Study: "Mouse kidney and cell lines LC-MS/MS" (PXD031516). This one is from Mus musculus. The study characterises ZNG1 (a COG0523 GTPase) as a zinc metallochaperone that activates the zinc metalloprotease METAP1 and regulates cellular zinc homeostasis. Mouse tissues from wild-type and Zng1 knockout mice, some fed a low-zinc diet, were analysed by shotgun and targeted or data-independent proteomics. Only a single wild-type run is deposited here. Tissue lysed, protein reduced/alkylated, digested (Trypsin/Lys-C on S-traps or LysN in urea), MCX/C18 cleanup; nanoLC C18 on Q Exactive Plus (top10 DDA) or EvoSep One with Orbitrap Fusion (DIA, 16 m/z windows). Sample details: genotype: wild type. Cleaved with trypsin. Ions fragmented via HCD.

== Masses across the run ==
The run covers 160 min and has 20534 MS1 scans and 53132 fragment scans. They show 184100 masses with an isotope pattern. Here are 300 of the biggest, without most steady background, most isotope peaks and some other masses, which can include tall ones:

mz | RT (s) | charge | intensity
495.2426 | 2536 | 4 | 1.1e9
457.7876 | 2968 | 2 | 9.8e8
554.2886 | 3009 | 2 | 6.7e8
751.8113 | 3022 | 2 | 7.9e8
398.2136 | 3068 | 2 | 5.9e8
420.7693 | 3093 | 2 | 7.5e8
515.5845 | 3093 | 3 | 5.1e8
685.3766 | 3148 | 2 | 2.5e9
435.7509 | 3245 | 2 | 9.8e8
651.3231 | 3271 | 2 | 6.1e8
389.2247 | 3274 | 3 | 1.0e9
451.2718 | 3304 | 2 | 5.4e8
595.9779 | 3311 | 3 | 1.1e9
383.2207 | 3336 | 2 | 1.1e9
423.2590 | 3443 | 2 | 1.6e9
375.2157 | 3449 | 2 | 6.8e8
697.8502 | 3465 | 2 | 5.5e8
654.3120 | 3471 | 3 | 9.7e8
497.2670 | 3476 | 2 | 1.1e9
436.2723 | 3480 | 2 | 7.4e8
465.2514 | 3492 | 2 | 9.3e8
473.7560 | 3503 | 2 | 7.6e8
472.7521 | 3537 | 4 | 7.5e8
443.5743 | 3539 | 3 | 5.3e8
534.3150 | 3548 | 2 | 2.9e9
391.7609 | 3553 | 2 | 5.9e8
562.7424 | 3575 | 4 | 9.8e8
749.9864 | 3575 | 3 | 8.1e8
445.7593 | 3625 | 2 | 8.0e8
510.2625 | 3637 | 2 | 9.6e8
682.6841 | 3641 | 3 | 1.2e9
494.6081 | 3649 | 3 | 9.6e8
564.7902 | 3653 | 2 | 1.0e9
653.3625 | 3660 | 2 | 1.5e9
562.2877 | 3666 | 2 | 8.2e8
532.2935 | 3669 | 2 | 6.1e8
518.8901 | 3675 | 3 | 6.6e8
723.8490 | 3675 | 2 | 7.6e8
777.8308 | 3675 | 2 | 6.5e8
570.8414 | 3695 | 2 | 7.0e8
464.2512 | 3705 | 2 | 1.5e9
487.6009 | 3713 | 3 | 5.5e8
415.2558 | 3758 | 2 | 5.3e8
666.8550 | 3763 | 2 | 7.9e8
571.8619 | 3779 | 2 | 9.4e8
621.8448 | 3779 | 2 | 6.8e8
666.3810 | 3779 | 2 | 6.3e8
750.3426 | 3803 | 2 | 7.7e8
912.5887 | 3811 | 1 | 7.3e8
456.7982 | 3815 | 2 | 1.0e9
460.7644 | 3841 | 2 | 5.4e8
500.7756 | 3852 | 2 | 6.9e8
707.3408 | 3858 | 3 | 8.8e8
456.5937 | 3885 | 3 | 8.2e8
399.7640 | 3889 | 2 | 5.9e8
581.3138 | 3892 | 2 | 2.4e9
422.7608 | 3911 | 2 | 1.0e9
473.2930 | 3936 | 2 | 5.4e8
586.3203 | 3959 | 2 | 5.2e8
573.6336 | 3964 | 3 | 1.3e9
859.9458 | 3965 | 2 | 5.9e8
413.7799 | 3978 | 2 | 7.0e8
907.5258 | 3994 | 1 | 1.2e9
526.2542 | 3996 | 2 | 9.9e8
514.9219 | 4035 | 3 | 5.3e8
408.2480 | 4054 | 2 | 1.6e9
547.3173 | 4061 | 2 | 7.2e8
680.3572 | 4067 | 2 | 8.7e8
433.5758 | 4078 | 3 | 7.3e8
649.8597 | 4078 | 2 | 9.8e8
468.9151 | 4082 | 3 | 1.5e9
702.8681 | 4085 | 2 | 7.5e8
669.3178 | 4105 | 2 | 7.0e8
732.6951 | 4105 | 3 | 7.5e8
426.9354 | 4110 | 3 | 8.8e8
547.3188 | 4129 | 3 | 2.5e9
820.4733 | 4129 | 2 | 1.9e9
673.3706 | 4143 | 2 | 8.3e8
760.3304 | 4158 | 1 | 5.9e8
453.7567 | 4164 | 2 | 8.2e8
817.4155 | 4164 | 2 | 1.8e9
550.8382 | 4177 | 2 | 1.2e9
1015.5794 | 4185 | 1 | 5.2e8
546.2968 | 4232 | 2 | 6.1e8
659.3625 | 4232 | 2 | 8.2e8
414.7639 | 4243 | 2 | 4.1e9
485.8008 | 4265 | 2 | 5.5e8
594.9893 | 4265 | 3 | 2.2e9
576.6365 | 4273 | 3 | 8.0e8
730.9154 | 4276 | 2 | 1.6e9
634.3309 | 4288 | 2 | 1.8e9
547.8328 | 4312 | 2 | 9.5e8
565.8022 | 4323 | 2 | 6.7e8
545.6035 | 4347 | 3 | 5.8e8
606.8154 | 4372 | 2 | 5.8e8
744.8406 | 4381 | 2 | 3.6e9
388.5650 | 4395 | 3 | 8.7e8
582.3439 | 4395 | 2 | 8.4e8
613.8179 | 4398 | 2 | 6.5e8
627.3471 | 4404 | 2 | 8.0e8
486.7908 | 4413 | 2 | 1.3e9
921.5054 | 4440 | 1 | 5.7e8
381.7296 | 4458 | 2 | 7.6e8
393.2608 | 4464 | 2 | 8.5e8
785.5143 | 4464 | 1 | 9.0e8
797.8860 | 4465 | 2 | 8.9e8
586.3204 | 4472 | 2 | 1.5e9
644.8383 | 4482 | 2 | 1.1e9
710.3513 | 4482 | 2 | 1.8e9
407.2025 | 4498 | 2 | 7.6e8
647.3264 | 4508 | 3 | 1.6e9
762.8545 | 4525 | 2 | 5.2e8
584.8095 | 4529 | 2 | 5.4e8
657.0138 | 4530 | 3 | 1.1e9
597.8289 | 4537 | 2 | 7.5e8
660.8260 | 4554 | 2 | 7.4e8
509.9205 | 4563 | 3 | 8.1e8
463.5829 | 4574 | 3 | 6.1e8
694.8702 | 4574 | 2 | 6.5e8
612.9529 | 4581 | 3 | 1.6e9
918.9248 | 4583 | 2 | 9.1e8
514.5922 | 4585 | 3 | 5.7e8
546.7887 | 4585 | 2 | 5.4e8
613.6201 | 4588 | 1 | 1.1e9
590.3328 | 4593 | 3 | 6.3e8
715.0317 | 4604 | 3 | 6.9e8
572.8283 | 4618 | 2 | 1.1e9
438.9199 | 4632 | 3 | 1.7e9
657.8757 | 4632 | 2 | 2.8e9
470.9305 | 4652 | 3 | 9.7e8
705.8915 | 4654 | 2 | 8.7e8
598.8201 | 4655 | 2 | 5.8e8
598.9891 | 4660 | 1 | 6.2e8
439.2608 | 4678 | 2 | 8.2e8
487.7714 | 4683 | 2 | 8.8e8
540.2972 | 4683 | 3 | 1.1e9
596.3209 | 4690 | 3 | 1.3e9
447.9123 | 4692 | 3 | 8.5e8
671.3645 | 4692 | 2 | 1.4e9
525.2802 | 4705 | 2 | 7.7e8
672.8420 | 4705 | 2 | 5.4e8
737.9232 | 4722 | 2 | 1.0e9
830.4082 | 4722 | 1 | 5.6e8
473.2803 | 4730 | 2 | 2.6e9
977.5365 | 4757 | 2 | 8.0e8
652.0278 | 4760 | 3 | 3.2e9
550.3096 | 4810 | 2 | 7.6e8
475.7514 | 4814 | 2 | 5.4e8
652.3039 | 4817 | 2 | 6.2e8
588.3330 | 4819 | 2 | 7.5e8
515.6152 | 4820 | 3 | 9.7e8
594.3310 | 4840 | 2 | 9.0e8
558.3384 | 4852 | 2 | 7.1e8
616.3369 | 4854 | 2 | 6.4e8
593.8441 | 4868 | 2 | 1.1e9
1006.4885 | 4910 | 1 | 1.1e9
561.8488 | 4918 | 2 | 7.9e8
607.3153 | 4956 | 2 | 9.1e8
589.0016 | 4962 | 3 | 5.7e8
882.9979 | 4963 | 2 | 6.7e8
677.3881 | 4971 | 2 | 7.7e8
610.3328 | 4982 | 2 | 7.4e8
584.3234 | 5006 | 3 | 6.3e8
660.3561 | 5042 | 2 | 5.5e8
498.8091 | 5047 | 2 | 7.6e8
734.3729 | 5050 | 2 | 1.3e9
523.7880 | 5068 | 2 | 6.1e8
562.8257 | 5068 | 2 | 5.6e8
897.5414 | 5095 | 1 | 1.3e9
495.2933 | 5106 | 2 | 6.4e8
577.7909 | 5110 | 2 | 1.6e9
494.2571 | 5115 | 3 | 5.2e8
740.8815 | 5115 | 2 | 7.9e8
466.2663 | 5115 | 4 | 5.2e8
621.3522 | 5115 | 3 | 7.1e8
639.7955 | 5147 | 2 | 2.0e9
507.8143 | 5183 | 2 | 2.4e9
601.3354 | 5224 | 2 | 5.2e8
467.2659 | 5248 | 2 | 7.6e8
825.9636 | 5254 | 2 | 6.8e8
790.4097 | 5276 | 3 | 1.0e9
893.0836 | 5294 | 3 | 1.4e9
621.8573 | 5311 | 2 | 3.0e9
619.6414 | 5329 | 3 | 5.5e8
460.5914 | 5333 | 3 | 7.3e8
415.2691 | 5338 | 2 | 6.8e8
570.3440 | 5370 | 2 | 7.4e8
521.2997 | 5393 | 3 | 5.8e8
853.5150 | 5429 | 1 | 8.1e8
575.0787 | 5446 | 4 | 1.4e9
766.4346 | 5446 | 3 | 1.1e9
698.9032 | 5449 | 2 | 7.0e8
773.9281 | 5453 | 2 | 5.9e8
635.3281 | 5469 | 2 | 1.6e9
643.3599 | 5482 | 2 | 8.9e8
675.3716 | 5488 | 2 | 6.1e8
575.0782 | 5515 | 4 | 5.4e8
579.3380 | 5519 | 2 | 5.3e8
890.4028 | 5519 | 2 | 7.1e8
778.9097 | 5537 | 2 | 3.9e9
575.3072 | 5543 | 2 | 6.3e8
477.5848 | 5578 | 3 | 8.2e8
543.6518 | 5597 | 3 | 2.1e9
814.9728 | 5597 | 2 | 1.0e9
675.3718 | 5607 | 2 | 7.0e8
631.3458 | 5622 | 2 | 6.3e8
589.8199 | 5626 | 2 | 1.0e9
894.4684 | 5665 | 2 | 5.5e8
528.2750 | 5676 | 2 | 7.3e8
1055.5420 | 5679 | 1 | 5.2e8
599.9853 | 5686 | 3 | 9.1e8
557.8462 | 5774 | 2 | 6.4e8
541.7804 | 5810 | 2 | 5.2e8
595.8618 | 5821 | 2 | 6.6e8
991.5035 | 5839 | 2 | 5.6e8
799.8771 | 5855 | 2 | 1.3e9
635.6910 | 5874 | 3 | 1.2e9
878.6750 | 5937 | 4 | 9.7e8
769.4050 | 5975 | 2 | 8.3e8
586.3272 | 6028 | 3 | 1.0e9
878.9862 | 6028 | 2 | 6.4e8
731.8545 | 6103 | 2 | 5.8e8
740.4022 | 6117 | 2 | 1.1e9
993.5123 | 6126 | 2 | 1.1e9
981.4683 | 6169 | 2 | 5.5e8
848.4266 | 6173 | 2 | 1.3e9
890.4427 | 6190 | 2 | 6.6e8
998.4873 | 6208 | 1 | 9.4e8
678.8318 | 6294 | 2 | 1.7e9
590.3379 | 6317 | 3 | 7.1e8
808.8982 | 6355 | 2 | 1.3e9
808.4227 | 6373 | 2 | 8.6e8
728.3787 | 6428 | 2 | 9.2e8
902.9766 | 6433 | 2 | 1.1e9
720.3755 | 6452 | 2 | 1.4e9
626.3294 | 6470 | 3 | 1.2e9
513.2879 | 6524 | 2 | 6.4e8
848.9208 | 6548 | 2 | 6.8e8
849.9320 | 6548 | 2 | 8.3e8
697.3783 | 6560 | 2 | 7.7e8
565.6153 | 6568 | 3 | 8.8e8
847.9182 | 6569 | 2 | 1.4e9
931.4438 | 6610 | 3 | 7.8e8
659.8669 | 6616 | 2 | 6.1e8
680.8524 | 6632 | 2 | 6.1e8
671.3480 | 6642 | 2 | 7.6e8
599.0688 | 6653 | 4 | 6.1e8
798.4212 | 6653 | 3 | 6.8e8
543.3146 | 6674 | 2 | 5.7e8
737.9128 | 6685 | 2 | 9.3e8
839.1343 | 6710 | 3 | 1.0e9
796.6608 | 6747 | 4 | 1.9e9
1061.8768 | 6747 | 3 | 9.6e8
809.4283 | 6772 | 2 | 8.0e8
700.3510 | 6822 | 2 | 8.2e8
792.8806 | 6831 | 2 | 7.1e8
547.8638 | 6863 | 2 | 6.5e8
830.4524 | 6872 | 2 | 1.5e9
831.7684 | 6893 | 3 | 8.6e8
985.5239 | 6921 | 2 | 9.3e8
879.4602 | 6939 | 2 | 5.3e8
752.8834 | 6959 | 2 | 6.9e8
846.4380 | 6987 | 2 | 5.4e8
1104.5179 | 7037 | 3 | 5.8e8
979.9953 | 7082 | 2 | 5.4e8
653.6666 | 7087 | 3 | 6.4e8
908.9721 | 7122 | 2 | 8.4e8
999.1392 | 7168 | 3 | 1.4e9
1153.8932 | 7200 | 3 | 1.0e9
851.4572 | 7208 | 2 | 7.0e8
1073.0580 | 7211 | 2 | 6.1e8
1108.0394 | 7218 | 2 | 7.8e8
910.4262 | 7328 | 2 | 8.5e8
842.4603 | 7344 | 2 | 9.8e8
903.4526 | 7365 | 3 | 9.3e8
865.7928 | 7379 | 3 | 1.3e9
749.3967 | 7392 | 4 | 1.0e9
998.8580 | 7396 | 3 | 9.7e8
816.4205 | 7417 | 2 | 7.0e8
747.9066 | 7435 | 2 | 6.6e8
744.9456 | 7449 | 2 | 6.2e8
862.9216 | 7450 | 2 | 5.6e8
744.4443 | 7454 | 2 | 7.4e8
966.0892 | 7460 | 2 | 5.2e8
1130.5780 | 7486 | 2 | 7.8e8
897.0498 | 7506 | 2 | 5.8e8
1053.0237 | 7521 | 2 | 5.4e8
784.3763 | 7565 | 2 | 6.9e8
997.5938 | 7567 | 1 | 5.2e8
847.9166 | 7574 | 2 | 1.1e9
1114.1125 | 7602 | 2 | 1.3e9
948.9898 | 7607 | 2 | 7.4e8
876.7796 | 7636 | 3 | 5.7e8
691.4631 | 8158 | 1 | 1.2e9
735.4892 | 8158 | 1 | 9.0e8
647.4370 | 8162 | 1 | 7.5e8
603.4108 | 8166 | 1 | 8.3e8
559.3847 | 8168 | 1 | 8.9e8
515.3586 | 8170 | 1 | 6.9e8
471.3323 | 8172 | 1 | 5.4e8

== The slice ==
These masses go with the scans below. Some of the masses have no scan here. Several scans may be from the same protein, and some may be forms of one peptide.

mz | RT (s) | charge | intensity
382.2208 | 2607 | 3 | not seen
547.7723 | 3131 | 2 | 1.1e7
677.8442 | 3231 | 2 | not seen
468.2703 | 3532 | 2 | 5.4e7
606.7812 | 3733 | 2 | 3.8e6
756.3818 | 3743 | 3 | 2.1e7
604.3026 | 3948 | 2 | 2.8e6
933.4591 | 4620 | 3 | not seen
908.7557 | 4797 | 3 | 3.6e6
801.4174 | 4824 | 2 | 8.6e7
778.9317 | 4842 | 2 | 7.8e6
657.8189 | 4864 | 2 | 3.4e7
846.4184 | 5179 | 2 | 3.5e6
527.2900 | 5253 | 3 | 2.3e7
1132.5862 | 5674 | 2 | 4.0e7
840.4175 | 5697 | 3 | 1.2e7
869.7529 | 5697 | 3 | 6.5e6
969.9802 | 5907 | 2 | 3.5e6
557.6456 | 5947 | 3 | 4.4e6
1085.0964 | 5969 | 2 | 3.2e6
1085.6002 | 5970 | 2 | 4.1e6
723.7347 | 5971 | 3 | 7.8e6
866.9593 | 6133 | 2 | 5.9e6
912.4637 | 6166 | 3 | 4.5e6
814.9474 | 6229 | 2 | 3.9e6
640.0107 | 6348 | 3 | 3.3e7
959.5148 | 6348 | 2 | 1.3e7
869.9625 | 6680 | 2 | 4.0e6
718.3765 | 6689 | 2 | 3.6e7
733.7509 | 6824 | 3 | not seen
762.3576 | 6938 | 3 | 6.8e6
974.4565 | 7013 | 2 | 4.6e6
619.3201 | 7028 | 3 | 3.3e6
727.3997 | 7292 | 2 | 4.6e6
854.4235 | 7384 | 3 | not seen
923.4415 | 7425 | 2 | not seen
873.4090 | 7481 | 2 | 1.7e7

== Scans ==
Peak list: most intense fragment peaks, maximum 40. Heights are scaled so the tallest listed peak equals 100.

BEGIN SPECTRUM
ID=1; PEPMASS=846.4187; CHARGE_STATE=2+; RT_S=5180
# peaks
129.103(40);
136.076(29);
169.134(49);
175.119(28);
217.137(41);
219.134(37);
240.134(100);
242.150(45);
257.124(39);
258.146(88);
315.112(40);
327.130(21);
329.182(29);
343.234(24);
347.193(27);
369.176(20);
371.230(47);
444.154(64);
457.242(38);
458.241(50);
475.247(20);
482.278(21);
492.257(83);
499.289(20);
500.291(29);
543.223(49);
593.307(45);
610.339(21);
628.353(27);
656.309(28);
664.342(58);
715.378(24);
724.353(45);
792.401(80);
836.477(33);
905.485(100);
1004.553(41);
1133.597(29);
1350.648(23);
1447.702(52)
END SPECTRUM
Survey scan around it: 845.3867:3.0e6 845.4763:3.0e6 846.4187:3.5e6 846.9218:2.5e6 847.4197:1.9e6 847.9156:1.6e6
Putative peptide: LMPGC[Carbamidomethyl]EVIQATPYGR
Est. probability: 99%
Ion assignments: 136.076 Imm-Y, 175.119 y1, 217.137 a2, 315.112 internal-PGC[Carbamidomethyl], 444.154 internal-PGC[Carbamidomethyl]E, 492.257 y4, 543.223 internal-PGC[Carbamidomethyl]EV, 593.307 y5, 656.309 internal-PGC[Carbamidomethyl]EVI, 664.342 y6, 724.353 y13^2+, 792.401 y7, 905.485 y8, 1004.553 y9, 1133.597 y10, 1350.648 y12, 1447.702 y13

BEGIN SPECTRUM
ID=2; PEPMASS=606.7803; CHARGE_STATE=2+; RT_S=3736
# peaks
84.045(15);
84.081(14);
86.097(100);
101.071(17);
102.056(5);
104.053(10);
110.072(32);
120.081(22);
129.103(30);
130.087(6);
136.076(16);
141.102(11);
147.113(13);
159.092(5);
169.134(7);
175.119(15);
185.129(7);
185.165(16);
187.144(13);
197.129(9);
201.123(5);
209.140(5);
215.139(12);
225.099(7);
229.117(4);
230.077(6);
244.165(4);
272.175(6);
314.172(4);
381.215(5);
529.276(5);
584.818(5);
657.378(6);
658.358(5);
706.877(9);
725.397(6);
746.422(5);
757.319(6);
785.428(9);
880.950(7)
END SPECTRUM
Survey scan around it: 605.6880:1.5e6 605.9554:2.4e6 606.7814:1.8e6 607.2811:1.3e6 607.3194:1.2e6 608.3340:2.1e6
Putative peptide: IN[Deamidated]NITC[Carbamidomethyl]DSFK
Est. probability: 55%
Runners-up: something else (prob. 45%)
Ion assignments: 84.081 Imm-K-NH3, 86.097 Imm-L/I, 120.081 Imm-F, 129.103 y1-H2O, 130.087 y1-NH3, 147.113 y1, 201.123 a2, 229.117 b2, 381.215 y3, 757.319 y6

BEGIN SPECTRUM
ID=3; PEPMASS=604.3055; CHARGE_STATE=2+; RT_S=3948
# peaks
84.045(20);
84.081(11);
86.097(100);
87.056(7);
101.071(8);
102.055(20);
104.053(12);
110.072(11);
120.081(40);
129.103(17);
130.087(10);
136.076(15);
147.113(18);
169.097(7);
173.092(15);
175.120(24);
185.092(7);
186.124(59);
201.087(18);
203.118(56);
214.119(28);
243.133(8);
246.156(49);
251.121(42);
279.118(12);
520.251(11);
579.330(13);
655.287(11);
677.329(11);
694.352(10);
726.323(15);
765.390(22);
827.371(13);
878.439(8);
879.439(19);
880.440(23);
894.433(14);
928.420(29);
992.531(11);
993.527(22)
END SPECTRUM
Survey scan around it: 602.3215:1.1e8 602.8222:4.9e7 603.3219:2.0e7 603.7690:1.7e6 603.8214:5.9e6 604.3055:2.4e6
Putative peptide: EALEADLYQR
Est. probability: 90%
Ion assignments: 84.045 Imm-E-H2O, 86.097 Imm-L/I, 101.071 Imm-Q, 102.055 a1, 136.076 Imm-Y, 173.092 a2, 175.120 y1, 201.087 b2, 579.330 y4, 677.329 y5-NH3, 694.352 y5, 765.390 y6, 894.433 y7
Probably mixed in: FMTTAMYDAR (2+), giving 246.156 y2, 279.118 b2, 655.287 y5, 726.323 y6, 827.371 y7, 928.420 y8

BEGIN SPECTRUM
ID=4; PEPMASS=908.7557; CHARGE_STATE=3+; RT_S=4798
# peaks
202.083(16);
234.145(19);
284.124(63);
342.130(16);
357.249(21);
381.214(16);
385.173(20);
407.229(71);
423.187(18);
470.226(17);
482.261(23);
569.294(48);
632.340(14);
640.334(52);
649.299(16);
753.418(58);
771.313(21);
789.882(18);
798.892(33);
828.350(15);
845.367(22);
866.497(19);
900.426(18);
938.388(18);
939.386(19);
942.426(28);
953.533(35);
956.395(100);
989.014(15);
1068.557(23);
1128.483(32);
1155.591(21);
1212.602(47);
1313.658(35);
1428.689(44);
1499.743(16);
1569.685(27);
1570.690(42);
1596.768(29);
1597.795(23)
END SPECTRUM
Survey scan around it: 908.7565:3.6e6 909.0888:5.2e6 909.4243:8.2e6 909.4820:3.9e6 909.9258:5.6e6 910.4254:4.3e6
Putative peptide: ATPEDKGEDGQPADTGSDSILASTFSK
Est. probability: 99%
Ion assignments: 234.145 y2, 284.124 internal-PAD, 342.130 internal-PED, 381.214 y3, 385.173 internal-PADT, 423.187 internal-STFS, 470.226 internal-PEDK, 482.261 y4, 569.294 y5, 640.334 y6, 753.418 y7, 789.882 y16-H2O^2+, 798.892 y16^2+, 866.497 y8, 953.533 y9, 1068.557 y10, 1128.483 b11, 1155.591 y11, 1212.602 y12, 1313.658 y13, 1428.689 y14, 1569.685 b16, 1570.690 b16 iso1, 1596.768 y16

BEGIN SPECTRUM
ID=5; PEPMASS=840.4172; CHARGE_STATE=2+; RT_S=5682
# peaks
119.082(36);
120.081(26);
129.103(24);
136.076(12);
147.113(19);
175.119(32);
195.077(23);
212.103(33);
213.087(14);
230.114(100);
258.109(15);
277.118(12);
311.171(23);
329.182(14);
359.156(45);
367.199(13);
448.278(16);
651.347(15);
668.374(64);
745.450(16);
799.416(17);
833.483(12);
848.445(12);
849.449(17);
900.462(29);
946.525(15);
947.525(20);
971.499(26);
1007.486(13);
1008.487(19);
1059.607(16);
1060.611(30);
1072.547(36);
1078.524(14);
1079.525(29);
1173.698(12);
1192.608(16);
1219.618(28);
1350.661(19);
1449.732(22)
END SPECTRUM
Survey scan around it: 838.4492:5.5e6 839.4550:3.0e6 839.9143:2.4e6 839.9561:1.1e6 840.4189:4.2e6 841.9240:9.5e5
Putative peptide: QTVMFTATMPPAVER selected as M+1
Est. probability: 90%
Ion assignments: 120.081 Imm-F, 175.119 y1, 212.103 b2-H2O, 213.087 b2-NH3, 230.114 b2, 311.171 b3-H2O, 329.182 b3, 651.347 y6-NH3, 668.374 y6, 799.416 y7, 900.462 y8, 971.499 y9, 1072.547 y10, 1219.618 y11, 1350.661 y12, 1449.732 y13
Probably mixed in: TQEFILNSPTVTSIK (2+), giving 147.113 y1, 359.156 b3, 448.278 y4, 745.450 y7, 946.525 y9, 1059.607 y10

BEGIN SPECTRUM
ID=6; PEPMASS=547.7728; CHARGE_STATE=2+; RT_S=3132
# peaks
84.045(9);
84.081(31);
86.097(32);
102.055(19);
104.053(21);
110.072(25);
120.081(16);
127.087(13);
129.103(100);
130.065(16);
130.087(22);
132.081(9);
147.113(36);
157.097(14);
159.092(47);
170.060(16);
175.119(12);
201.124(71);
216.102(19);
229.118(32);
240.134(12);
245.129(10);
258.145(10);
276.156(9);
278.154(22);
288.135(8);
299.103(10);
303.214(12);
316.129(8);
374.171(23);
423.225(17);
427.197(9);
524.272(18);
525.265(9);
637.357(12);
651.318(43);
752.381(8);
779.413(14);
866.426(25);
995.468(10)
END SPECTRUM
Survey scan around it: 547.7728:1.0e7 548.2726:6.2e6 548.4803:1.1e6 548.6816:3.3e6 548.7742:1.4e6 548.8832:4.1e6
Putative peptide: VENDLTFEK
Est. probability: 99%
Ion assignments: 84.045 Imm-E-H2O, 84.081 Imm-K-NH3, 86.097 Imm-L/I, 102.055 Imm-E, 120.081 Imm-F, 129.103 y1-H2O, 130.087 y1-NH3, 147.113 y1, 201.124 a2, 229.118 b2, 258.145 y2-H2O, 276.156 y2, 423.225 y3, 524.272 y4, 637.357 y5, 752.381 y6, 866.426 y7, 995.468 y8

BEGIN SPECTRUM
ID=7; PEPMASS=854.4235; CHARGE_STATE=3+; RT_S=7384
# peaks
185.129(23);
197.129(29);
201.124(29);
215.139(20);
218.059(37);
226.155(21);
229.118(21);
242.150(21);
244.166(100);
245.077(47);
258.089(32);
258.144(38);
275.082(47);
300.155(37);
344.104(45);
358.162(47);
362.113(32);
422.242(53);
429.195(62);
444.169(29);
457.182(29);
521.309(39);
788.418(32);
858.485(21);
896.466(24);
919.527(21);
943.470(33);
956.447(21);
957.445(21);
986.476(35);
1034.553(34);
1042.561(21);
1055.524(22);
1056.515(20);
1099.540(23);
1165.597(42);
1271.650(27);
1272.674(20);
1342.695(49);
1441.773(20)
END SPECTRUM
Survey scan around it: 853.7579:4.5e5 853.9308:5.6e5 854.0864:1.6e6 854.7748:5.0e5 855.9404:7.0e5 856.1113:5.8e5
Putative peptide: C[Carbamidomethyl]GGSLISPC[Carbamidomethyl]WVASAAHC[Carbamidomethyl]FIQLPK selected as M+2
Est. probability: 90%
Ion assignments: 218.059 b2, 226.155 y2-H2O, 244.166 y2, 258.144 internal-GSL, 275.082 b3, 344.104 b4-H2O, 362.113 b4, 444.169 internal-PC[Carbamidomethyl]W, 457.182 b5-H2O, 986.476 y17^2+, 1042.561 y8, 1271.650 y11, 1342.695 y12, 1441.773 y13

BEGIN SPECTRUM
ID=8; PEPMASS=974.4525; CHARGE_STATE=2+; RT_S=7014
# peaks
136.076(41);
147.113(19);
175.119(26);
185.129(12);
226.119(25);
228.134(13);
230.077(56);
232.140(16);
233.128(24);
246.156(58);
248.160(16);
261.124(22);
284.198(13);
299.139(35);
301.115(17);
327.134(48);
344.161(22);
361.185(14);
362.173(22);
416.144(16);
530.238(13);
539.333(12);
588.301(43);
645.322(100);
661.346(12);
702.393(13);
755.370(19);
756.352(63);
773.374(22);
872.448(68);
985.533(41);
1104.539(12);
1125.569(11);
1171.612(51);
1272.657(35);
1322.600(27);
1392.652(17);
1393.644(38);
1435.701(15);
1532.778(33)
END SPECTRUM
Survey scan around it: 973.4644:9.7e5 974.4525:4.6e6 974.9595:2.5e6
Putative peptide: DNADPYTWLVQGPGGETK
Est. probability: 90%
Ion assignments: 136.076 Imm-Y, 147.113 y1, 228.134 internal-VQ, 230.077 b2, 233.128 internal-PY-CO, 248.160 y2, 261.124 internal-PY, 301.115 b3, 344.161 internal-PYT-H2O, 362.173 internal-PYT, 416.144 b4, 588.301 y6, 645.322 y7, 755.370 y8-H2O, 756.352 y8-NH3, 773.374 y8, 872.448 y9, 985.533 y10, 1171.612 y11, 1272.657 y12, 1532.778 y14

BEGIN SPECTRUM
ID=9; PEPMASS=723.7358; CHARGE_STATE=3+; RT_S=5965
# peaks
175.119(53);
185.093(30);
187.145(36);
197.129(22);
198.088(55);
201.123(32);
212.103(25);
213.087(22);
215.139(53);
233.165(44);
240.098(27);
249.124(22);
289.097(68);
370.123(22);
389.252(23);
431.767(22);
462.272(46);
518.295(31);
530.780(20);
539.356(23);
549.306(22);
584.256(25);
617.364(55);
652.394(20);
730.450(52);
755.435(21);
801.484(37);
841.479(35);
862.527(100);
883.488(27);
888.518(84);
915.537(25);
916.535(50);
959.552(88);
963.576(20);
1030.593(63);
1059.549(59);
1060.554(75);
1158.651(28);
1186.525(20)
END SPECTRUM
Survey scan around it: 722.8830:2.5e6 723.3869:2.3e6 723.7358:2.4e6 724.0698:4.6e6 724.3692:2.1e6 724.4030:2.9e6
Putative peptide: KPSLLSEQQQAASALVETIR
Est. probability: 99%
Ion assignments: 175.119 y1, 389.252 y3, 518.295 y4, 539.356 b5, 617.364 y5, 730.450 y6, 755.435 b7, 801.484 y7, 883.488 b8, 888.518 y8, 959.552 y9, 1030.593 y10, 1158.651 y11

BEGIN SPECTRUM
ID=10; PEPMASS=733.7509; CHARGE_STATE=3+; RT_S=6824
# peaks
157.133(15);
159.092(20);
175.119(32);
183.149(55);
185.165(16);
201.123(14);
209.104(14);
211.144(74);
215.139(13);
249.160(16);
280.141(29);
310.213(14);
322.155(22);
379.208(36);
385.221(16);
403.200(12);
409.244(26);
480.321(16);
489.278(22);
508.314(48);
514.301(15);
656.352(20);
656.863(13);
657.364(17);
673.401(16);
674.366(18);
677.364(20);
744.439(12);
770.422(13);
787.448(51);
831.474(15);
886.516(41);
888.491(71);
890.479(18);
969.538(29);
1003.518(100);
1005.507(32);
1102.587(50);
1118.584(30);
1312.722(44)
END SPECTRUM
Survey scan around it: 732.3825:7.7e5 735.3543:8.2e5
Putative peptide: AHAVPPTLVPLVN[Deamidated]GSAALGLSGR selected as M+1
Est. probability: 90%
Ion assignments: 175.119 y1, 183.149 internal-PL-CO, 201.123 internal-LS, 209.104 b2, 211.144 internal-PL, 215.139 internal-TL, 280.141 b3, 310.213 internal-LVP, 379.208 b4, 385.221 b8-H2O^2+, 409.244 internal-PPTL, 489.278 y5, 508.314 internal-PPTLV, 656.352 b7-H2O, 656.863 y14^2+, 657.364 y14^2+ iso1, 673.401 y7, 674.366 b7, 744.439 y8, 787.448 b8, 831.474 y9, 886.516 b9, 888.491 y10, 1003.518 y11, 1102.587 y12, 1312.722 y14

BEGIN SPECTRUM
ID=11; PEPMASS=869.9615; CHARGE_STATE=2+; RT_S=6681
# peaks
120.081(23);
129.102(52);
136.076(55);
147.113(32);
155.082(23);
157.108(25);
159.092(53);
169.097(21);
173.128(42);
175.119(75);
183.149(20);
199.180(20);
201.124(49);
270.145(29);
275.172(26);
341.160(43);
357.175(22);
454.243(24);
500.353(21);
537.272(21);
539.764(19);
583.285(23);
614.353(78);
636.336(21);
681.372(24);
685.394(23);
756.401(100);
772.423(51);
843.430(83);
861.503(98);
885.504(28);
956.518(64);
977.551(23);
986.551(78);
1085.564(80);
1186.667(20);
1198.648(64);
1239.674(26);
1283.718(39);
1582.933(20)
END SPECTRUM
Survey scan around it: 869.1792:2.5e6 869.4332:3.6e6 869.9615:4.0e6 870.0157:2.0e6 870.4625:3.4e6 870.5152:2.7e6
Putative peptide: LSPGWLELSPGGQLER
Est. probability: 90%
Ion assignments: 157.108 y1-H2O, 159.092 Imm-W, 173.128 a2, 175.119 y1, 201.124 b2, 341.160 internal-PGW, 454.243 internal-PGWL, 583.285 internal-PGWLE, 756.401 y7, 843.430 y8, 956.518 y9, 1085.564 y10, 1198.648 y11

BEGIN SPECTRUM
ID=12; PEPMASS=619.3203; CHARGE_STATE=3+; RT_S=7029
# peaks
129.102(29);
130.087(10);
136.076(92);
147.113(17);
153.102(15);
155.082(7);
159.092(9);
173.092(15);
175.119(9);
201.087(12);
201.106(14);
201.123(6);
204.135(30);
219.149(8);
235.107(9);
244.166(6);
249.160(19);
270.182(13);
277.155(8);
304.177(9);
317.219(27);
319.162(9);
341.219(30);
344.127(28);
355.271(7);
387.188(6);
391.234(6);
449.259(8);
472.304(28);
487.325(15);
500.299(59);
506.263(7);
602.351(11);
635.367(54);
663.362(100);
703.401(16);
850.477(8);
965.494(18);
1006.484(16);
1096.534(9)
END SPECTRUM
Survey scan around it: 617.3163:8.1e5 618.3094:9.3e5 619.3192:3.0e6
Putative peptide: RFPVYPMDFTDGIIGK
Est. probability: 99%
Ion assignments: 129.102 y1-H2O, 130.087 y1-NH3, 136.076 Imm-Y, 147.113 y1, 204.135 y2, 244.166 y5^2+, 304.177 b2, 317.219 y3, 341.219 internal-GIIG, 344.127 internal-PMD, 387.188 internal-TDGI, 472.304 a4, 487.325 y5, 500.299 b4, 602.351 y6, 635.367 a5, 663.362 b5, 703.401 y7, 965.494 y9, 1006.484 b8, 1096.534 y10

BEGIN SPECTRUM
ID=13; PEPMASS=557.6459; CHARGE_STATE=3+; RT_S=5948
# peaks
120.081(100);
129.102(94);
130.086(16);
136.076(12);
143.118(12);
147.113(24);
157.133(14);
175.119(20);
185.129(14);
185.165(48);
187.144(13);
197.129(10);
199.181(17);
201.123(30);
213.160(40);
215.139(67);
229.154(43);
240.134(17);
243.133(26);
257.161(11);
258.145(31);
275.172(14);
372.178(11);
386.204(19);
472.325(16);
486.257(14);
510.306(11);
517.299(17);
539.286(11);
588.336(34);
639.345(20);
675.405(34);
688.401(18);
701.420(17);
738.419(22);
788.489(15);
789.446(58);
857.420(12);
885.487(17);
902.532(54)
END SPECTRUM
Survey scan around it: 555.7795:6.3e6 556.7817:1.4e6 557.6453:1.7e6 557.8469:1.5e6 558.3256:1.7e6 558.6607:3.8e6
Putative peptide: LEELKDELLALEQK
Est. probability: 99%
Ion assignments: 129.102 y1-H2O, 130.086 y1-NH3, 147.113 y1, 215.139 a2, 243.133 b2, 257.161 y2-H2O, 258.145 y2-NH3, 275.172 y2, 372.178 b3, 386.204 y3-H2O, 486.257 internal-ELKD, 517.299 y4, 588.336 y5, 701.420 y6, 857.420 b7
Probably mixed in: DIKPANVFITATGVVK (3+), giving 639.345 b6, 675.405 y7, 738.419 b7, 788.489 y8, 885.487 b8

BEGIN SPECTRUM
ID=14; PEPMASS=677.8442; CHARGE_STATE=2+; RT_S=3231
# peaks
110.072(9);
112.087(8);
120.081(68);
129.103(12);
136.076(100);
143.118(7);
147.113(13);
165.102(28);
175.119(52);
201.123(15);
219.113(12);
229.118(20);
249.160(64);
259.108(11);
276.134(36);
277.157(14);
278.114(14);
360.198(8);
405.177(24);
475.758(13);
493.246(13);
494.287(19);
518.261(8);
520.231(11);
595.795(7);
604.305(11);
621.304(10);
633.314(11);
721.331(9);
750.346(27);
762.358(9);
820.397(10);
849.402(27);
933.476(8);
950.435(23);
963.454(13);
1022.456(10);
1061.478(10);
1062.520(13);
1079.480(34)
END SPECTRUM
Putative peptide: FQELVEDYRR
Est. probability: 99%
Ion assignments: 112.087 Imm-R-NH3, 120.081 Imm-F, 136.076 Imm-Y, 175.119 y1, 201.123 internal-VE-CO, 229.118 internal-VE, 259.108 b2-NH3, 276.134 b2, 405.177 b3, 475.758 y7^2+, 494.287 y3, 518.261 b4, 595.795 y9-NH3^2+, 604.305 y9^2+, 721.331 y5-NH3, 820.397 y6-NH3, 933.476 y7-NH3, 1062.520 y8-NH3

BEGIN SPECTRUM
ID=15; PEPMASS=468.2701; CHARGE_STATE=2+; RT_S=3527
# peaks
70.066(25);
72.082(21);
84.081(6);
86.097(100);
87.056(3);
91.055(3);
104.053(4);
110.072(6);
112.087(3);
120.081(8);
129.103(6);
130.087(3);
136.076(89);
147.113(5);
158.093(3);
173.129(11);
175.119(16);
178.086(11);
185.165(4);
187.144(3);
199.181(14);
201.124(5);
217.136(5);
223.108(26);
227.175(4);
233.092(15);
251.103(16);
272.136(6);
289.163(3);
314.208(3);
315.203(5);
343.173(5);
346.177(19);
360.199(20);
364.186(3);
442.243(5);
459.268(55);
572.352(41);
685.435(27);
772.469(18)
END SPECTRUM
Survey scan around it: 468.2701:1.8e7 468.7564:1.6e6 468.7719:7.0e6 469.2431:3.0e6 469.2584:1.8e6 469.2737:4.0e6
Putative peptide: YSLIVANR
Est. probability: 99%
Ion assignments: 72.082 Imm-V, 86.097 Imm-L/I, 87.056 Imm-N, 112.087 Imm-R-NH3, 136.076 Imm-Y, 158.093 y1-NH3, 173.129 internal-SL-CO, 175.119 y1, 199.181 internal-LI-CO, 201.124 internal-SL, 223.108 a2, 227.175 internal-LI, 233.092 b2-H2O, 251.103 b2, 272.136 y2-NH3, 289.163 y2, 314.208 internal-SLI, 343.173 y3-NH3, 346.177 b3-H2O, 360.199 y3, 364.186 b3, 442.243 y4-NH3, 459.268 y4, 572.352 y5, 685.435 y6, 772.469 y7

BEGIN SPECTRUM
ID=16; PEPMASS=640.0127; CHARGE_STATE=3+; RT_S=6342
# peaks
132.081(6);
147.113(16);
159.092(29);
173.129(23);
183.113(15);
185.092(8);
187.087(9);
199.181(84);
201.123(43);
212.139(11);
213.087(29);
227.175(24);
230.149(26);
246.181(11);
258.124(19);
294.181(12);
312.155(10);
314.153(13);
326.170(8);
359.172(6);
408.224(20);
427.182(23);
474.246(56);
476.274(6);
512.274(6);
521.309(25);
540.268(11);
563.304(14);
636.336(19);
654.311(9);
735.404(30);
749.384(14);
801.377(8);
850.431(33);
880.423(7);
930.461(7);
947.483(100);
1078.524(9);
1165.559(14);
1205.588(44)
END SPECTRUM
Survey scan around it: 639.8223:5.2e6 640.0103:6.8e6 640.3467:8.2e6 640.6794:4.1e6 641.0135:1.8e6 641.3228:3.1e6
Putative peptide: LIAWTKPDIMWSTEVK
Est. probability: 99%
Ion assignments: 147.113 y1, 159.092 Imm-W, 199.181 a2, 227.175 b2, 246.181 y2, 326.170 internal-PDI, 359.172 internal-AWT, 476.274 y4, 563.304 y5, 749.384 y6, 880.423 y7, 1205.588 y10

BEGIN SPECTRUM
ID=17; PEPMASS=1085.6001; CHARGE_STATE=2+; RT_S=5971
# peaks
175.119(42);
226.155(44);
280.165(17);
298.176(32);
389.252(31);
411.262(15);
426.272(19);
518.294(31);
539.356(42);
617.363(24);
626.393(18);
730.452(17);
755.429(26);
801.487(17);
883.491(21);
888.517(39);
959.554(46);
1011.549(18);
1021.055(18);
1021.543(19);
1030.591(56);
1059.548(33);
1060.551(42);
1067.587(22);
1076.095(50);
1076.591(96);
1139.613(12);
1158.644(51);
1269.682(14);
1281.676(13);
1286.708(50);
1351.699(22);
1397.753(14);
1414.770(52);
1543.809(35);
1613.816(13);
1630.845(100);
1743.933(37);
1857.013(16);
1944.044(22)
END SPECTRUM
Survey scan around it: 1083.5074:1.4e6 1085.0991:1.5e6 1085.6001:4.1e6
Putative peptide: KPSLLSEQQQAASALVETIR selected as M+1
Est. probability: 99%
Ion assignments: 175.119 y1, 226.155 b2, 280.165 internal-PSL-H2O, 298.176 internal-PSL, 389.252 y3, 411.262 internal-PSLL, 426.272 b4, 518.294 y4, 539.356 b5, 617.363 y5, 626.393 b6, 730.452 y6, 755.429 b7, 801.487 y7, 883.491 b8, 888.517 y8, 959.554 y9, 1011.549 b9, 1021.055 y19^2+, 1030.591 y10, 1076.095 prec-H2O^2+, 1076.591 prec-NH3^2+, 1139.613 b10, 1158.644 y11, 1269.682 y12-NH3, 1281.676 b12, 1286.708 y12, 1351.699 b13-NH3, 1397.753 y13-NH3, 1414.770 y13, 1543.809 y14, 1613.816 y15-NH3, 1630.845 y15, 1743.933 y16, 1857.013 y17, 1944.044 y18

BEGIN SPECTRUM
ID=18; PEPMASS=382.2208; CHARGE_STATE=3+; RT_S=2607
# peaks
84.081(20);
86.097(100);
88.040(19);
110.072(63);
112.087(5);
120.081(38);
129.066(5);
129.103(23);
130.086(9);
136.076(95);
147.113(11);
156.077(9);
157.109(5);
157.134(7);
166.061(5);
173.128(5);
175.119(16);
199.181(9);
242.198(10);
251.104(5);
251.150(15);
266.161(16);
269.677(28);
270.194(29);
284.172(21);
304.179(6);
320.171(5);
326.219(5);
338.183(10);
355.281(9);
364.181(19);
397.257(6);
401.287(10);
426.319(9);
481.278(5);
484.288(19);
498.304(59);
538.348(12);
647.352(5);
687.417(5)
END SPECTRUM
Putative peptide: RLLDYSLHK
Est. probability: 99%
Ion assignments: 84.081 Imm-K-NH3, 86.097 Imm-L/I, 88.040 Imm-D, 110.072 Imm-H, 112.087 Imm-R-NH3, 129.103 y1-H2O, 130.086 y1-NH3, 136.076 Imm-Y, 147.113 y1, 242.198 a2, 251.104 internal-YS, 251.150 internal-LH, 266.161 y2-H2O, 270.194 b2, 284.172 y2, 320.171 internal-SLH-H2O, 338.183 internal-SLH, 355.281 a3, 397.257 y3, 481.278 b4-NH3, 484.288 y4, 498.304 b4, 647.352 y5

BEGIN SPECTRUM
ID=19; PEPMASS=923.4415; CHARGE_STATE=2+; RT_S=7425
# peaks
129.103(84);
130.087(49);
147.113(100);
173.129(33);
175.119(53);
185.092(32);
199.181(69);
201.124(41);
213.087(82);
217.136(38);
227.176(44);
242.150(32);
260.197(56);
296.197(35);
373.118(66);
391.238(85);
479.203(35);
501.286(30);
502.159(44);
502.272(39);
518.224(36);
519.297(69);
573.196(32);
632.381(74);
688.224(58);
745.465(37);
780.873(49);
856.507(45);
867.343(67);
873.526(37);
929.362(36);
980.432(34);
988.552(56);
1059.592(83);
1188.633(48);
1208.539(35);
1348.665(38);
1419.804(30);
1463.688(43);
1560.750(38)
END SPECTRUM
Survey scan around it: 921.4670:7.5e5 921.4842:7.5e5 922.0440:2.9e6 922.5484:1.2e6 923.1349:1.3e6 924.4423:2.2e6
Putative peptide: GDLPDC[Carbamidomethyl]EADQLLQMIK
Est. probability: 99%
Ion assignments: 129.103 y1-H2O, 130.087 y1-NH3, 147.113 y1, 185.092 internal-PD-CO, 199.181 internal-LL-CO, 213.087 internal-PD, 227.176 internal-LL, 242.150 internal-QL, 260.197 y2, 373.118 internal-PDC[Carbamidomethyl], 391.238 y3, 501.286 y4-H2O, 502.159 internal-PDC[Carbamidomethyl]E, 502.272 y4-NH3, 519.297 y4, 573.196 internal-PDC[Carbamidomethyl]EA, 632.381 y5, 688.224 internal-PDC[Carbamidomethyl]EAD, 745.465 y6, 780.873 y13^2+, 873.526 y7, 988.552 y8, 1059.592 y9, 1188.633 y10, 1348.665 y11, 1463.688 y12, 1560.750 y13

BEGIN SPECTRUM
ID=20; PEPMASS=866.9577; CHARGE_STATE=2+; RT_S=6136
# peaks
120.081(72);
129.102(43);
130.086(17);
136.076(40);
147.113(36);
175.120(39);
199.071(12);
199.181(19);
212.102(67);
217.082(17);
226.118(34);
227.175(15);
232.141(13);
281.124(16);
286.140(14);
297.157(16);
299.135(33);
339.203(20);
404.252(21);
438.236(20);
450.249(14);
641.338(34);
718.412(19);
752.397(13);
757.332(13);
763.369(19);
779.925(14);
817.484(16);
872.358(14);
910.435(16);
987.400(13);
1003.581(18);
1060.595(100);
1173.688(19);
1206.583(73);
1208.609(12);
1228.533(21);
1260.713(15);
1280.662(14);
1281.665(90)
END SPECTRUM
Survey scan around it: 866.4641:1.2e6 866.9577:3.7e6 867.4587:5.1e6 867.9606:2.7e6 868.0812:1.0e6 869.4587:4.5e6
Putative peptide: SSPNSSLGSVVNSLSGLK
Est. probability: 99%
Ion assignments: 129.102 y1-H2O, 130.086 y1-NH3, 147.113 y1, 281.124 internal-SPN-H2O, 299.135 internal-SPN, 404.252 y4, 718.412 y7, 779.925 y16^2+, 817.484 y8, 1003.581 y10, 1060.595 y11, 1173.688 y12, 1260.713 y13

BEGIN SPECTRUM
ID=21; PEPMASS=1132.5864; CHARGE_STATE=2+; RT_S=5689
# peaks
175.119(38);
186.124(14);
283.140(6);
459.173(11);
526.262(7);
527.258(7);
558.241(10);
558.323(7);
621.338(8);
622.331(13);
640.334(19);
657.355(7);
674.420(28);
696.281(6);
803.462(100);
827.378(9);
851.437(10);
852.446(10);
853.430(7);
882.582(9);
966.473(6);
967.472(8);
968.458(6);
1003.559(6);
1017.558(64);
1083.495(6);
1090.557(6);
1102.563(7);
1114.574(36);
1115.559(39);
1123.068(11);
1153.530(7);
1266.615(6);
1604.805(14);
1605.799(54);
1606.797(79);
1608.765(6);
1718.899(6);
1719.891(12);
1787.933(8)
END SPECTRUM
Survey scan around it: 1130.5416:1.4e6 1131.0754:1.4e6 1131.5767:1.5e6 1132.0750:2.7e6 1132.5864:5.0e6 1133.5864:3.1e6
Putative peptide: QTEGKIPELLADDSVNFQTR selected as M+3
Est. probability: 60%
Runners-up: something else (prob. 40%)
Ion assignments: 175.119 y1, 526.262 b5-H2O, 640.334 b6-NH3, 657.355 b6, 851.437 y7, 852.446 y7 iso1, 966.473 y8, 967.472 y8 iso1, 1604.805 y14, 1605.799 y14 iso1, 1606.797 y14 iso2

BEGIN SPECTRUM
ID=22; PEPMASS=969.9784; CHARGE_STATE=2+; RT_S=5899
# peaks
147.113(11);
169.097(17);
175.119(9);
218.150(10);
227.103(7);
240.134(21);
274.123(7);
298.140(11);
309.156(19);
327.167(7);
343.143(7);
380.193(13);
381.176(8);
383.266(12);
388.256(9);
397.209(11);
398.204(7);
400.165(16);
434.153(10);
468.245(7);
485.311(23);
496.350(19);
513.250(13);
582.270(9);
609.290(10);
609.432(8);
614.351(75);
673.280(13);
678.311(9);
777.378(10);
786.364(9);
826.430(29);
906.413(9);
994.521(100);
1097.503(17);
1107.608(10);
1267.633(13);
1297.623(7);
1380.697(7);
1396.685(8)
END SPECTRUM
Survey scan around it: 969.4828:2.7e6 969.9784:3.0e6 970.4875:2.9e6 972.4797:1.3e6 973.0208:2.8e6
Putative peptide: SAPAAC[Carbamidomethyl]LC[Carbamidomethyl]IPAPDPEAVAK selected as M+1
Est. probability: 99%
Ion assignments: 147.113 y1, 169.097 internal-AP, 218.150 y2, 227.103 internal-PE, 240.134 internal-APA, 274.123 internal-C[Carbamidomethyl]L, 298.140 internal-PEA, 309.156 b4-H2O, 327.167 b4, 380.193 b5-H2O, 381.176 internal-PAPD, 388.256 y4, 397.209 internal-PEAV, 398.204 b5, 400.165 internal-PAAC[Carbamidomethyl], 434.153 internal-C[Carbamidomethyl]LC[Carbamidomethyl], 468.245 internal-PEAVA, 513.250 internal-PAAC[Carbamidomethyl]L, 609.290 internal-PDPEAV, 614.351 y6, 673.280 internal-PAAC[Carbamidomethyl]LC[Carbamidomethyl], 826.430 y8, 994.521 y10, 1107.608 y11, 1267.633 y12

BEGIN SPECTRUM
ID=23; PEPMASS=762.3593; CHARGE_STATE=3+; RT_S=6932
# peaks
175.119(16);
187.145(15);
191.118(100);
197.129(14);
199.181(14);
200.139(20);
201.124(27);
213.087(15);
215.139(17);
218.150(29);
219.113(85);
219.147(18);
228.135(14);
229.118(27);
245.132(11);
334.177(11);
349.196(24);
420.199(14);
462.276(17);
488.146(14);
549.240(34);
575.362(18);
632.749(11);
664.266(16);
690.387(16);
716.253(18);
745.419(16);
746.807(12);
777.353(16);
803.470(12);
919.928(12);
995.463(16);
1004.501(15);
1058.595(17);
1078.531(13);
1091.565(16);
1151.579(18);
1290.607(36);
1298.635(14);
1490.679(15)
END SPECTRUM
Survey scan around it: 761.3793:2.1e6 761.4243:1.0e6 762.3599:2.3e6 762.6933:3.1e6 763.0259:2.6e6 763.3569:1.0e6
Putative peptide: FALDPNHAEPDC[Carbamidomethyl]DLDLLMAK
Est. probability: 99%
Ion assignments: 191.118 a2, 200.139 y2-H2O, 201.124 y2-NH3, 213.087 internal-DP, 218.150 y2, 219.113 b2, 229.118 internal-LD, 245.132 internal-LM, 349.196 y3, 420.199 internal-PNHA, 462.276 y4, 488.146 internal-PDC[Carbamidomethyl]D, 549.240 internal-PNHAE, 575.362 y5, 690.387 y6, 716.253 internal-PDC[Carbamidomethyl]DLD, 803.470 y7, 919.928 y16^2+, 995.463 b9, 1078.531 y9, 1290.607 y11, 1490.679 y13

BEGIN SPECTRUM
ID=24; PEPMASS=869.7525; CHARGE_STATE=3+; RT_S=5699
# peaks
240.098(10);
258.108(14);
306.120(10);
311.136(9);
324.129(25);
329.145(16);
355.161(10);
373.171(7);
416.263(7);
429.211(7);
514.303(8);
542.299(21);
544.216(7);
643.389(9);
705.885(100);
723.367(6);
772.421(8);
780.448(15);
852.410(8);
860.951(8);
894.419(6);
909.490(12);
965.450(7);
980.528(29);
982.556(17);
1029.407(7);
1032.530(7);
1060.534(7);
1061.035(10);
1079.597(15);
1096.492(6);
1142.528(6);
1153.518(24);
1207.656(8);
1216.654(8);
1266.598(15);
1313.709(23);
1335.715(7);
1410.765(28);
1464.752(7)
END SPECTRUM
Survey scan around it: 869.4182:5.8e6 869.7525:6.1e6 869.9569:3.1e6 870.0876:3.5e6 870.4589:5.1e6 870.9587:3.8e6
Putative peptide: EGHYGPGMAELEQQVAEHNILQR selected as M+1
Est. probability: 99%
Ion assignments: 306.120 b3-H2O, 324.129 b3, 416.263 y3, 544.216 b5, 643.389 y5, 780.448 y6, 909.490 y7, 980.528 y8, 1029.407 b10, 1060.534 y19^2+, 1061.035 y19^2+ iso1, 1079.597 y9, 1207.656 y10, 1335.715 y11, 1464.752 y12

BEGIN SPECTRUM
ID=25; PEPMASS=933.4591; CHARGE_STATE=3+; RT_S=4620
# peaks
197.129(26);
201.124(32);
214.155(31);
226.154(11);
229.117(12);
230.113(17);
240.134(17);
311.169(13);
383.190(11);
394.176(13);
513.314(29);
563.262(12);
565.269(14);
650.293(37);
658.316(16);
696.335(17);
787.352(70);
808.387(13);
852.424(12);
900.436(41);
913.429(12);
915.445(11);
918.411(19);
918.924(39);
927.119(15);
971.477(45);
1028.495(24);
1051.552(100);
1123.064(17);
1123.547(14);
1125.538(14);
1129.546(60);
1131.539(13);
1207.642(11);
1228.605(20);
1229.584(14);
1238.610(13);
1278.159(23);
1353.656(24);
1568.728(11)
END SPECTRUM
Putative peptide: EVTQIERDPGLDSQVTQLHSEMQR selected as M+2
Est. probability: 90%
Ion assignments: 201.124 a2, 229.117 b2, 230.113 internal-TQ, 383.190 internal-DPGL, 394.176 y6^2+, 563.262 y4, 565.269 y9^2+, 650.293 y5, 787.352 y6, 900.436 y7, 913.429 y16^2+, 927.119 prec-NH3^3+, 971.477 b8, 1028.495 y8, 1125.538 b10, 1129.546 y9, 1228.605 y10, 1238.610 b22-H2O^2+, 1353.656 b12, 1568.728 b14

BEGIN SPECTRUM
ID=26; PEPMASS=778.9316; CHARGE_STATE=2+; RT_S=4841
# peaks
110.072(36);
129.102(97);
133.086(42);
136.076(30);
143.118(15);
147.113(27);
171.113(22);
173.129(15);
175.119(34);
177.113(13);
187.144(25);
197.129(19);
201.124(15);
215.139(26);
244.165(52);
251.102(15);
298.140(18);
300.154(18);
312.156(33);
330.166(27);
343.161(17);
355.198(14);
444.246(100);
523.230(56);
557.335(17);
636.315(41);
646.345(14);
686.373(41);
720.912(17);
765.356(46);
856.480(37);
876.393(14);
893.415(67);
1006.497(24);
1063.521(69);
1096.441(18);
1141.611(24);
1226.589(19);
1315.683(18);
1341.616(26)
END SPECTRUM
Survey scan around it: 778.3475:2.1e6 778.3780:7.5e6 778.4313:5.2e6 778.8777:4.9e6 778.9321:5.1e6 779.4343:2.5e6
Putative peptide: IKDLEQAISSVEPK
Est. probability: 90%
Ion assignments: 129.102 y1-H2O, 147.113 y1, 244.165 y2, 355.198 y3-H2O, 646.345 y6, 1315.683 y12
Probably mixed in: LTDYGLQEISTC[Carbamidomethyl]R (2+), giving 175.119 y1, 215.139 b2, 330.166 b3, 523.230 y4, 636.315 y5, 765.356 y6, 893.415 y7, 1006.497 y8, 1063.521 y9, 1226.589 y10, 1341.616 y11

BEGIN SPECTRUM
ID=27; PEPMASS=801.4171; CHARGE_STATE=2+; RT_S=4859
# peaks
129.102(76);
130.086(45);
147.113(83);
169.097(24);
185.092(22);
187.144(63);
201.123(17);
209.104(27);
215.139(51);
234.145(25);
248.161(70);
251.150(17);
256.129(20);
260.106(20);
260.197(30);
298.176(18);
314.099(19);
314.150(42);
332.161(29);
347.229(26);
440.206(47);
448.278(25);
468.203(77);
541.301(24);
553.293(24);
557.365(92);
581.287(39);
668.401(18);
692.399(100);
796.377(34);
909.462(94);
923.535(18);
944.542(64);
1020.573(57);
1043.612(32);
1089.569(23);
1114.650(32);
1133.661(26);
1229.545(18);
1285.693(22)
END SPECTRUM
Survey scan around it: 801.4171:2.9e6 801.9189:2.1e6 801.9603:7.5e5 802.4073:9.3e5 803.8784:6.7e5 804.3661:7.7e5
Putative peptide: EDSLAYHNDIALLK
Est. probability: 90%
Ion assignments: 129.102 y1-H2O, 130.086 y1-NH3, 147.113 y1, 260.197 y2, 314.099 b3-H2O, 923.535 y8, 1229.545 b11
Probably mixed in: TLTTAAVSTAQPILSK (2+), giving 215.139 b2, 234.145 y2, 347.229 y3, 557.365 y5, 944.542 y9, 1043.612 y10, 1114.650 y11

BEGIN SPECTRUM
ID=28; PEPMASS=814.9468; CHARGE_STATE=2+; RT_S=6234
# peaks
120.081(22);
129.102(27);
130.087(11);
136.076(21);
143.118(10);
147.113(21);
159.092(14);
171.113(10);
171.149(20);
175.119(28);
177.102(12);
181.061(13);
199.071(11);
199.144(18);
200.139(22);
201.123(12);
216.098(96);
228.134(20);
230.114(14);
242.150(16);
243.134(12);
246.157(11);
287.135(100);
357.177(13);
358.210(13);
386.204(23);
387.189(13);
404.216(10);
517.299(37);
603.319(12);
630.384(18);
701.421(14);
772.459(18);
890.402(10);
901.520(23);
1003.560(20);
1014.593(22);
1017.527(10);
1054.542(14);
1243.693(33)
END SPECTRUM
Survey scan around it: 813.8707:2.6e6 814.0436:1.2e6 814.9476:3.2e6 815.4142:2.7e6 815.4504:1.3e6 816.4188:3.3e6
Putative peptide: SQAVTQLEAAILQEK
Est. probability: 99%
Ion assignments: 129.102 y1-H2O, 130.087 y1-NH3, 143.118 internal-AV-CO, 147.113 y1, 171.113 internal-AV, 199.071 b2-NH3, 201.123 internal-VT, 216.098 b2, 230.114 internal-TQ, 242.150 internal-QL, 243.134 internal-LE, 287.135 b3, 358.210 a4, 386.204 b4, 387.189 y3-NH3, 404.216 y3, 517.299 y4, 630.384 y5, 701.421 y6, 772.459 y7, 1014.593 y9, 1243.693 y11

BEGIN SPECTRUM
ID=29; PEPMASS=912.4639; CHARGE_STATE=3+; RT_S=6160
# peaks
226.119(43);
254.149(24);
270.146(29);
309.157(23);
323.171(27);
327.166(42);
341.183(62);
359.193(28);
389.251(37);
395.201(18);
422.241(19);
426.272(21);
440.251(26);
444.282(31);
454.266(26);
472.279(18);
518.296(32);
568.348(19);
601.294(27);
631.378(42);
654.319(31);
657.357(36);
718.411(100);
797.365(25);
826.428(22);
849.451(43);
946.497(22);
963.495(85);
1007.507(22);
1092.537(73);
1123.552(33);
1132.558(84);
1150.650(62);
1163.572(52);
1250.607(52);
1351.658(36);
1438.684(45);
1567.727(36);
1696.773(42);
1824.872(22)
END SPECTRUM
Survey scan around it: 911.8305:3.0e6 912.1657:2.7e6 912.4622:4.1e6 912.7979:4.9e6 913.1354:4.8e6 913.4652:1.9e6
Putative peptide: LASSLPQTLKEESTSAENMSLETLR
Est. probability: 99%
Ion assignments: 226.119 internal-PQ, 254.149 b3-H2O, 309.157 internal-PQT-H2O, 327.166 internal-PQT, 341.183 b4-H2O, 359.193 b4, 389.251 y3, 440.251 internal-LPQT, 444.282 a5, 454.266 b5-H2O, 472.279 b5, 518.296 y4, 568.348 internal-PQTLK, 631.378 y5, 718.411 y6, 849.451 y7, 963.495 y8, 1092.537 y9, 1123.552 y20-H2O^2+, 1132.558 y20^2+, 1150.650 b11-H2O, 1163.572 y10, 1250.607 y11, 1351.658 y12, 1438.684 y13, 1567.727 y14, 1696.773 y15, 1824.872 y16

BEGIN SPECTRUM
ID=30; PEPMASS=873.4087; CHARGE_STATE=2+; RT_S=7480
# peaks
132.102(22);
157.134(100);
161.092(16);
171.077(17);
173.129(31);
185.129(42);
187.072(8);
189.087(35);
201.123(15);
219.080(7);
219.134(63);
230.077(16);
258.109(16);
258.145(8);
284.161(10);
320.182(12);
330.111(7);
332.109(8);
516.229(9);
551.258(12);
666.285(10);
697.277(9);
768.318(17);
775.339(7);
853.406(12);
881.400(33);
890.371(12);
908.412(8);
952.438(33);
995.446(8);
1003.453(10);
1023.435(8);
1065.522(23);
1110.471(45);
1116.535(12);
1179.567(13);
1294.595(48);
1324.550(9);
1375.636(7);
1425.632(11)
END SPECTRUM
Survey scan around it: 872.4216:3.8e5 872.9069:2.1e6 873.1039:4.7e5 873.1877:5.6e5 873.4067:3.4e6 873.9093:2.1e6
Putative peptide: DAALC[Carbamidomethyl]VLIDEMNERP
Est. probability: 90%
Ion assignments: 187.072 b2, 258.109 b3, 775.339 y6, 890.371 y7, 1003.453 y8, 1116.535 y9, 1375.636 y11
Probably mixed in: AISDELDHALNDMTSI (2+), giving 132.102 y1, 185.129 b2, 219.134 y2, 320.182 y3, 516.229 b5, 881.400 b8, 952.438 b9, 1065.522 b10, 1179.567 b11, 1294.595 b12, 1425.632 b13

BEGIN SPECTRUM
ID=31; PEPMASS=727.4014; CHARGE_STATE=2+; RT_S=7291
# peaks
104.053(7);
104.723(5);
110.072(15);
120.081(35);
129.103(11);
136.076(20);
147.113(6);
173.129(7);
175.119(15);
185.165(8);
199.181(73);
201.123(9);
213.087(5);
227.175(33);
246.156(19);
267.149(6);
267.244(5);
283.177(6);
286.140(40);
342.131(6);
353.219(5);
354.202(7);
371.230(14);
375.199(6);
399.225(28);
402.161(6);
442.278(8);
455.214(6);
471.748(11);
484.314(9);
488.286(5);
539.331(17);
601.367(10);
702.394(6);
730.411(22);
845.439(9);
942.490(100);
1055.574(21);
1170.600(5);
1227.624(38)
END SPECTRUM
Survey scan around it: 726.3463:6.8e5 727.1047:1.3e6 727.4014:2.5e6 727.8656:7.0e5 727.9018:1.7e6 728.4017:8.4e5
Putative peptide: LLGDLPDELLEAR
Est. probability: 99%
Ion assignments: 175.119 y1, 199.181 a2, 213.087 internal-PD, 227.175 b2, 246.156 y2, 286.140 internal-LGD, 342.131 internal-PDE, 371.230 a4, 375.199 y3, 399.225 b4, 455.214 internal-LPDE, 471.748 y8^2+, 488.286 y4, 601.367 y5, 730.411 y6, 845.439 y7, 942.490 y8, 1055.574 y9, 1170.600 y10, 1227.624 y11

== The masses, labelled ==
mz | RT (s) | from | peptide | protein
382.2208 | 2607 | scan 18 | RLLDYSLHK | Cnpy3
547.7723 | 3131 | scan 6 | VENDLTFEK | Serpinb9b
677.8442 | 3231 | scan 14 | FQELVEDYRR | Hat1
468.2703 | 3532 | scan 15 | YSLIVANR | Serpinb9b
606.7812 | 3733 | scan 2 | IN[Deamidated]NITC[Carbamidomethyl]DSFK (uncertain) | Phyhipl, if the peptide is right
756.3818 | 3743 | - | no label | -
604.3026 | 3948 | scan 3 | EALEADLYQR | Xrcc4
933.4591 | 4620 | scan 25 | EVTQIERDPGLDSQVTQLHSEMQR selected as M+2 | Evpl
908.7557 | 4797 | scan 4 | ATPEDKGEDGQPADTGSDSILASTFSK | Wdr4
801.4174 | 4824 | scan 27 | EDSLAYHNDIALLK | Plau
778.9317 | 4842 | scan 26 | IKDLEQAISSVEPK | Evpl
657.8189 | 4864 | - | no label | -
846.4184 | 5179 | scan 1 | LMPGC[Carbamidomethyl]EVIQATPYGR | Dennd4c
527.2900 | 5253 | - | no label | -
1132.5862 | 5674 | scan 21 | QTEGKIPELLADDSVNFQTR selected as M+3 (uncertain) | Serpinb9b, if the peptide is right
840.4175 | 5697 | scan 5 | QTVMFTATMPPAVER selected as M+1 | -
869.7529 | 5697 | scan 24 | EGHYGPGMAELEQQVAEHNILQR selected as M+1 | Evpl
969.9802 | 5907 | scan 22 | SAPAAC[Carbamidomethyl]LC[Carbamidomethyl]IPAPDPEAVAK selected as M+1 | Evpl
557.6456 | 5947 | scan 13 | LEELKDELLALEQK | Evpl
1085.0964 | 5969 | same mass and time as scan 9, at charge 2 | KPSLLSEQQQAASALVETIR | Dennd4c
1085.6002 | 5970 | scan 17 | KPSLLSEQQQAASALVETIR selected as M+1 | Dennd4c
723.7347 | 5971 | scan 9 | KPSLLSEQQQAASALVETIR | Dennd4c
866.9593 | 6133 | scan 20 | SSPNSSLGSVVNSLSGLK | Dennd4c
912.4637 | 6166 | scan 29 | LASSLPQTLKEESTSAENMSLETLR | Xrcc4
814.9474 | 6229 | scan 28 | SQAVTQLEAAILQEK | Evpl
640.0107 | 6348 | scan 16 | LIAWTKPDIMWSTEVK | Serpinb9b
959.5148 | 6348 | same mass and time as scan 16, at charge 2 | LIAWTKPDIMWSTEVK | Serpinb9b
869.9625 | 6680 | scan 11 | LSPGWLELSPGGQLER | Telo2
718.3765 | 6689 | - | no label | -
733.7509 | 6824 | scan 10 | AHAVPPTLVPLVN[Deamidated]GSAALGLSGR selected as M+1 | Irf2bp2
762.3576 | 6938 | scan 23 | FALDPNHAEPDC[Carbamidomethyl]DLDLLMAK | Slc4a11
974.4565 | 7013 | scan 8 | DNADPYTWLVQGPGGETK | Evpl
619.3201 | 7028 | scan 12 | RFPVYPMDFTDGIIGK | Slc4a11
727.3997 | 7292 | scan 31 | LLGDLPDELLEAR | Telo2
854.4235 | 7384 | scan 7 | C[Carbamidomethyl]GGSLISPC[Carbamidomethyl]WVASAAHC[Carbamidomethyl]FIQLPK selected as M+2 | Plau
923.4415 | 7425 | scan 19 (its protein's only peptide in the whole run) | GDLPDC[Carbamidomethyl]EADQLLQMIK | Atxn3 (rests on one peptide)
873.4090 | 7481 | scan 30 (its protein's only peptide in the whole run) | DAALC[Carbamidomethyl]VLIDEMNERP | Med7 (rests on one peptide)

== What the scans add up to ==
- Scans 1, 9, 17 and 20: 3 peptides of DENN domain-containing protein 4C (Dennd4c, A6H8H2). These scans cover residues 111-125, 1328-1345 and 1794-1813 of its 1906 residues.
- Scans 3 and 29: 2 peptides of DNA repair protein XRCC4 (Xrcc4, Q924T3). These scans cover residues 170-179 and 293-317 of its 326 residues.
- Scans 6, 15 and 16: 3 peptides of R86 (Serpinb9b, Q9DAV6). These scans cover residues 84-91 and 242-266 of its 377 residues. Scan 21 may belong here too.
- Scans 7 and 27: 2 peptides of Urokinase-type plasminogen activator (Plau, P06869). These scans cover residues 211-233 and 269-282 of its 433 residues.
- Scans 8, 13, 22, 24, 25, 26 and 28: 7 peptides of Envoplakin (Evpl, Q9D952). These scans cover residues 165-187, 441-477, 1019-1042, 1054-1067, 1121-1134 and 1636-1650 of its 2035 residues.
- Scans 11 and 31: 2 peptides of Telomere length regulation protein TEL2 homolog (Telo2, Q9DC40). These scans cover residues 70-85 and 787-799 of its 840 residues.
- Scans 12 and 23: 2 peptides of Solute carrier family 4 member 11 (Slc4a11, A2AJN7). These scans cover residues 133-152 and 322-337 of its 862 residues.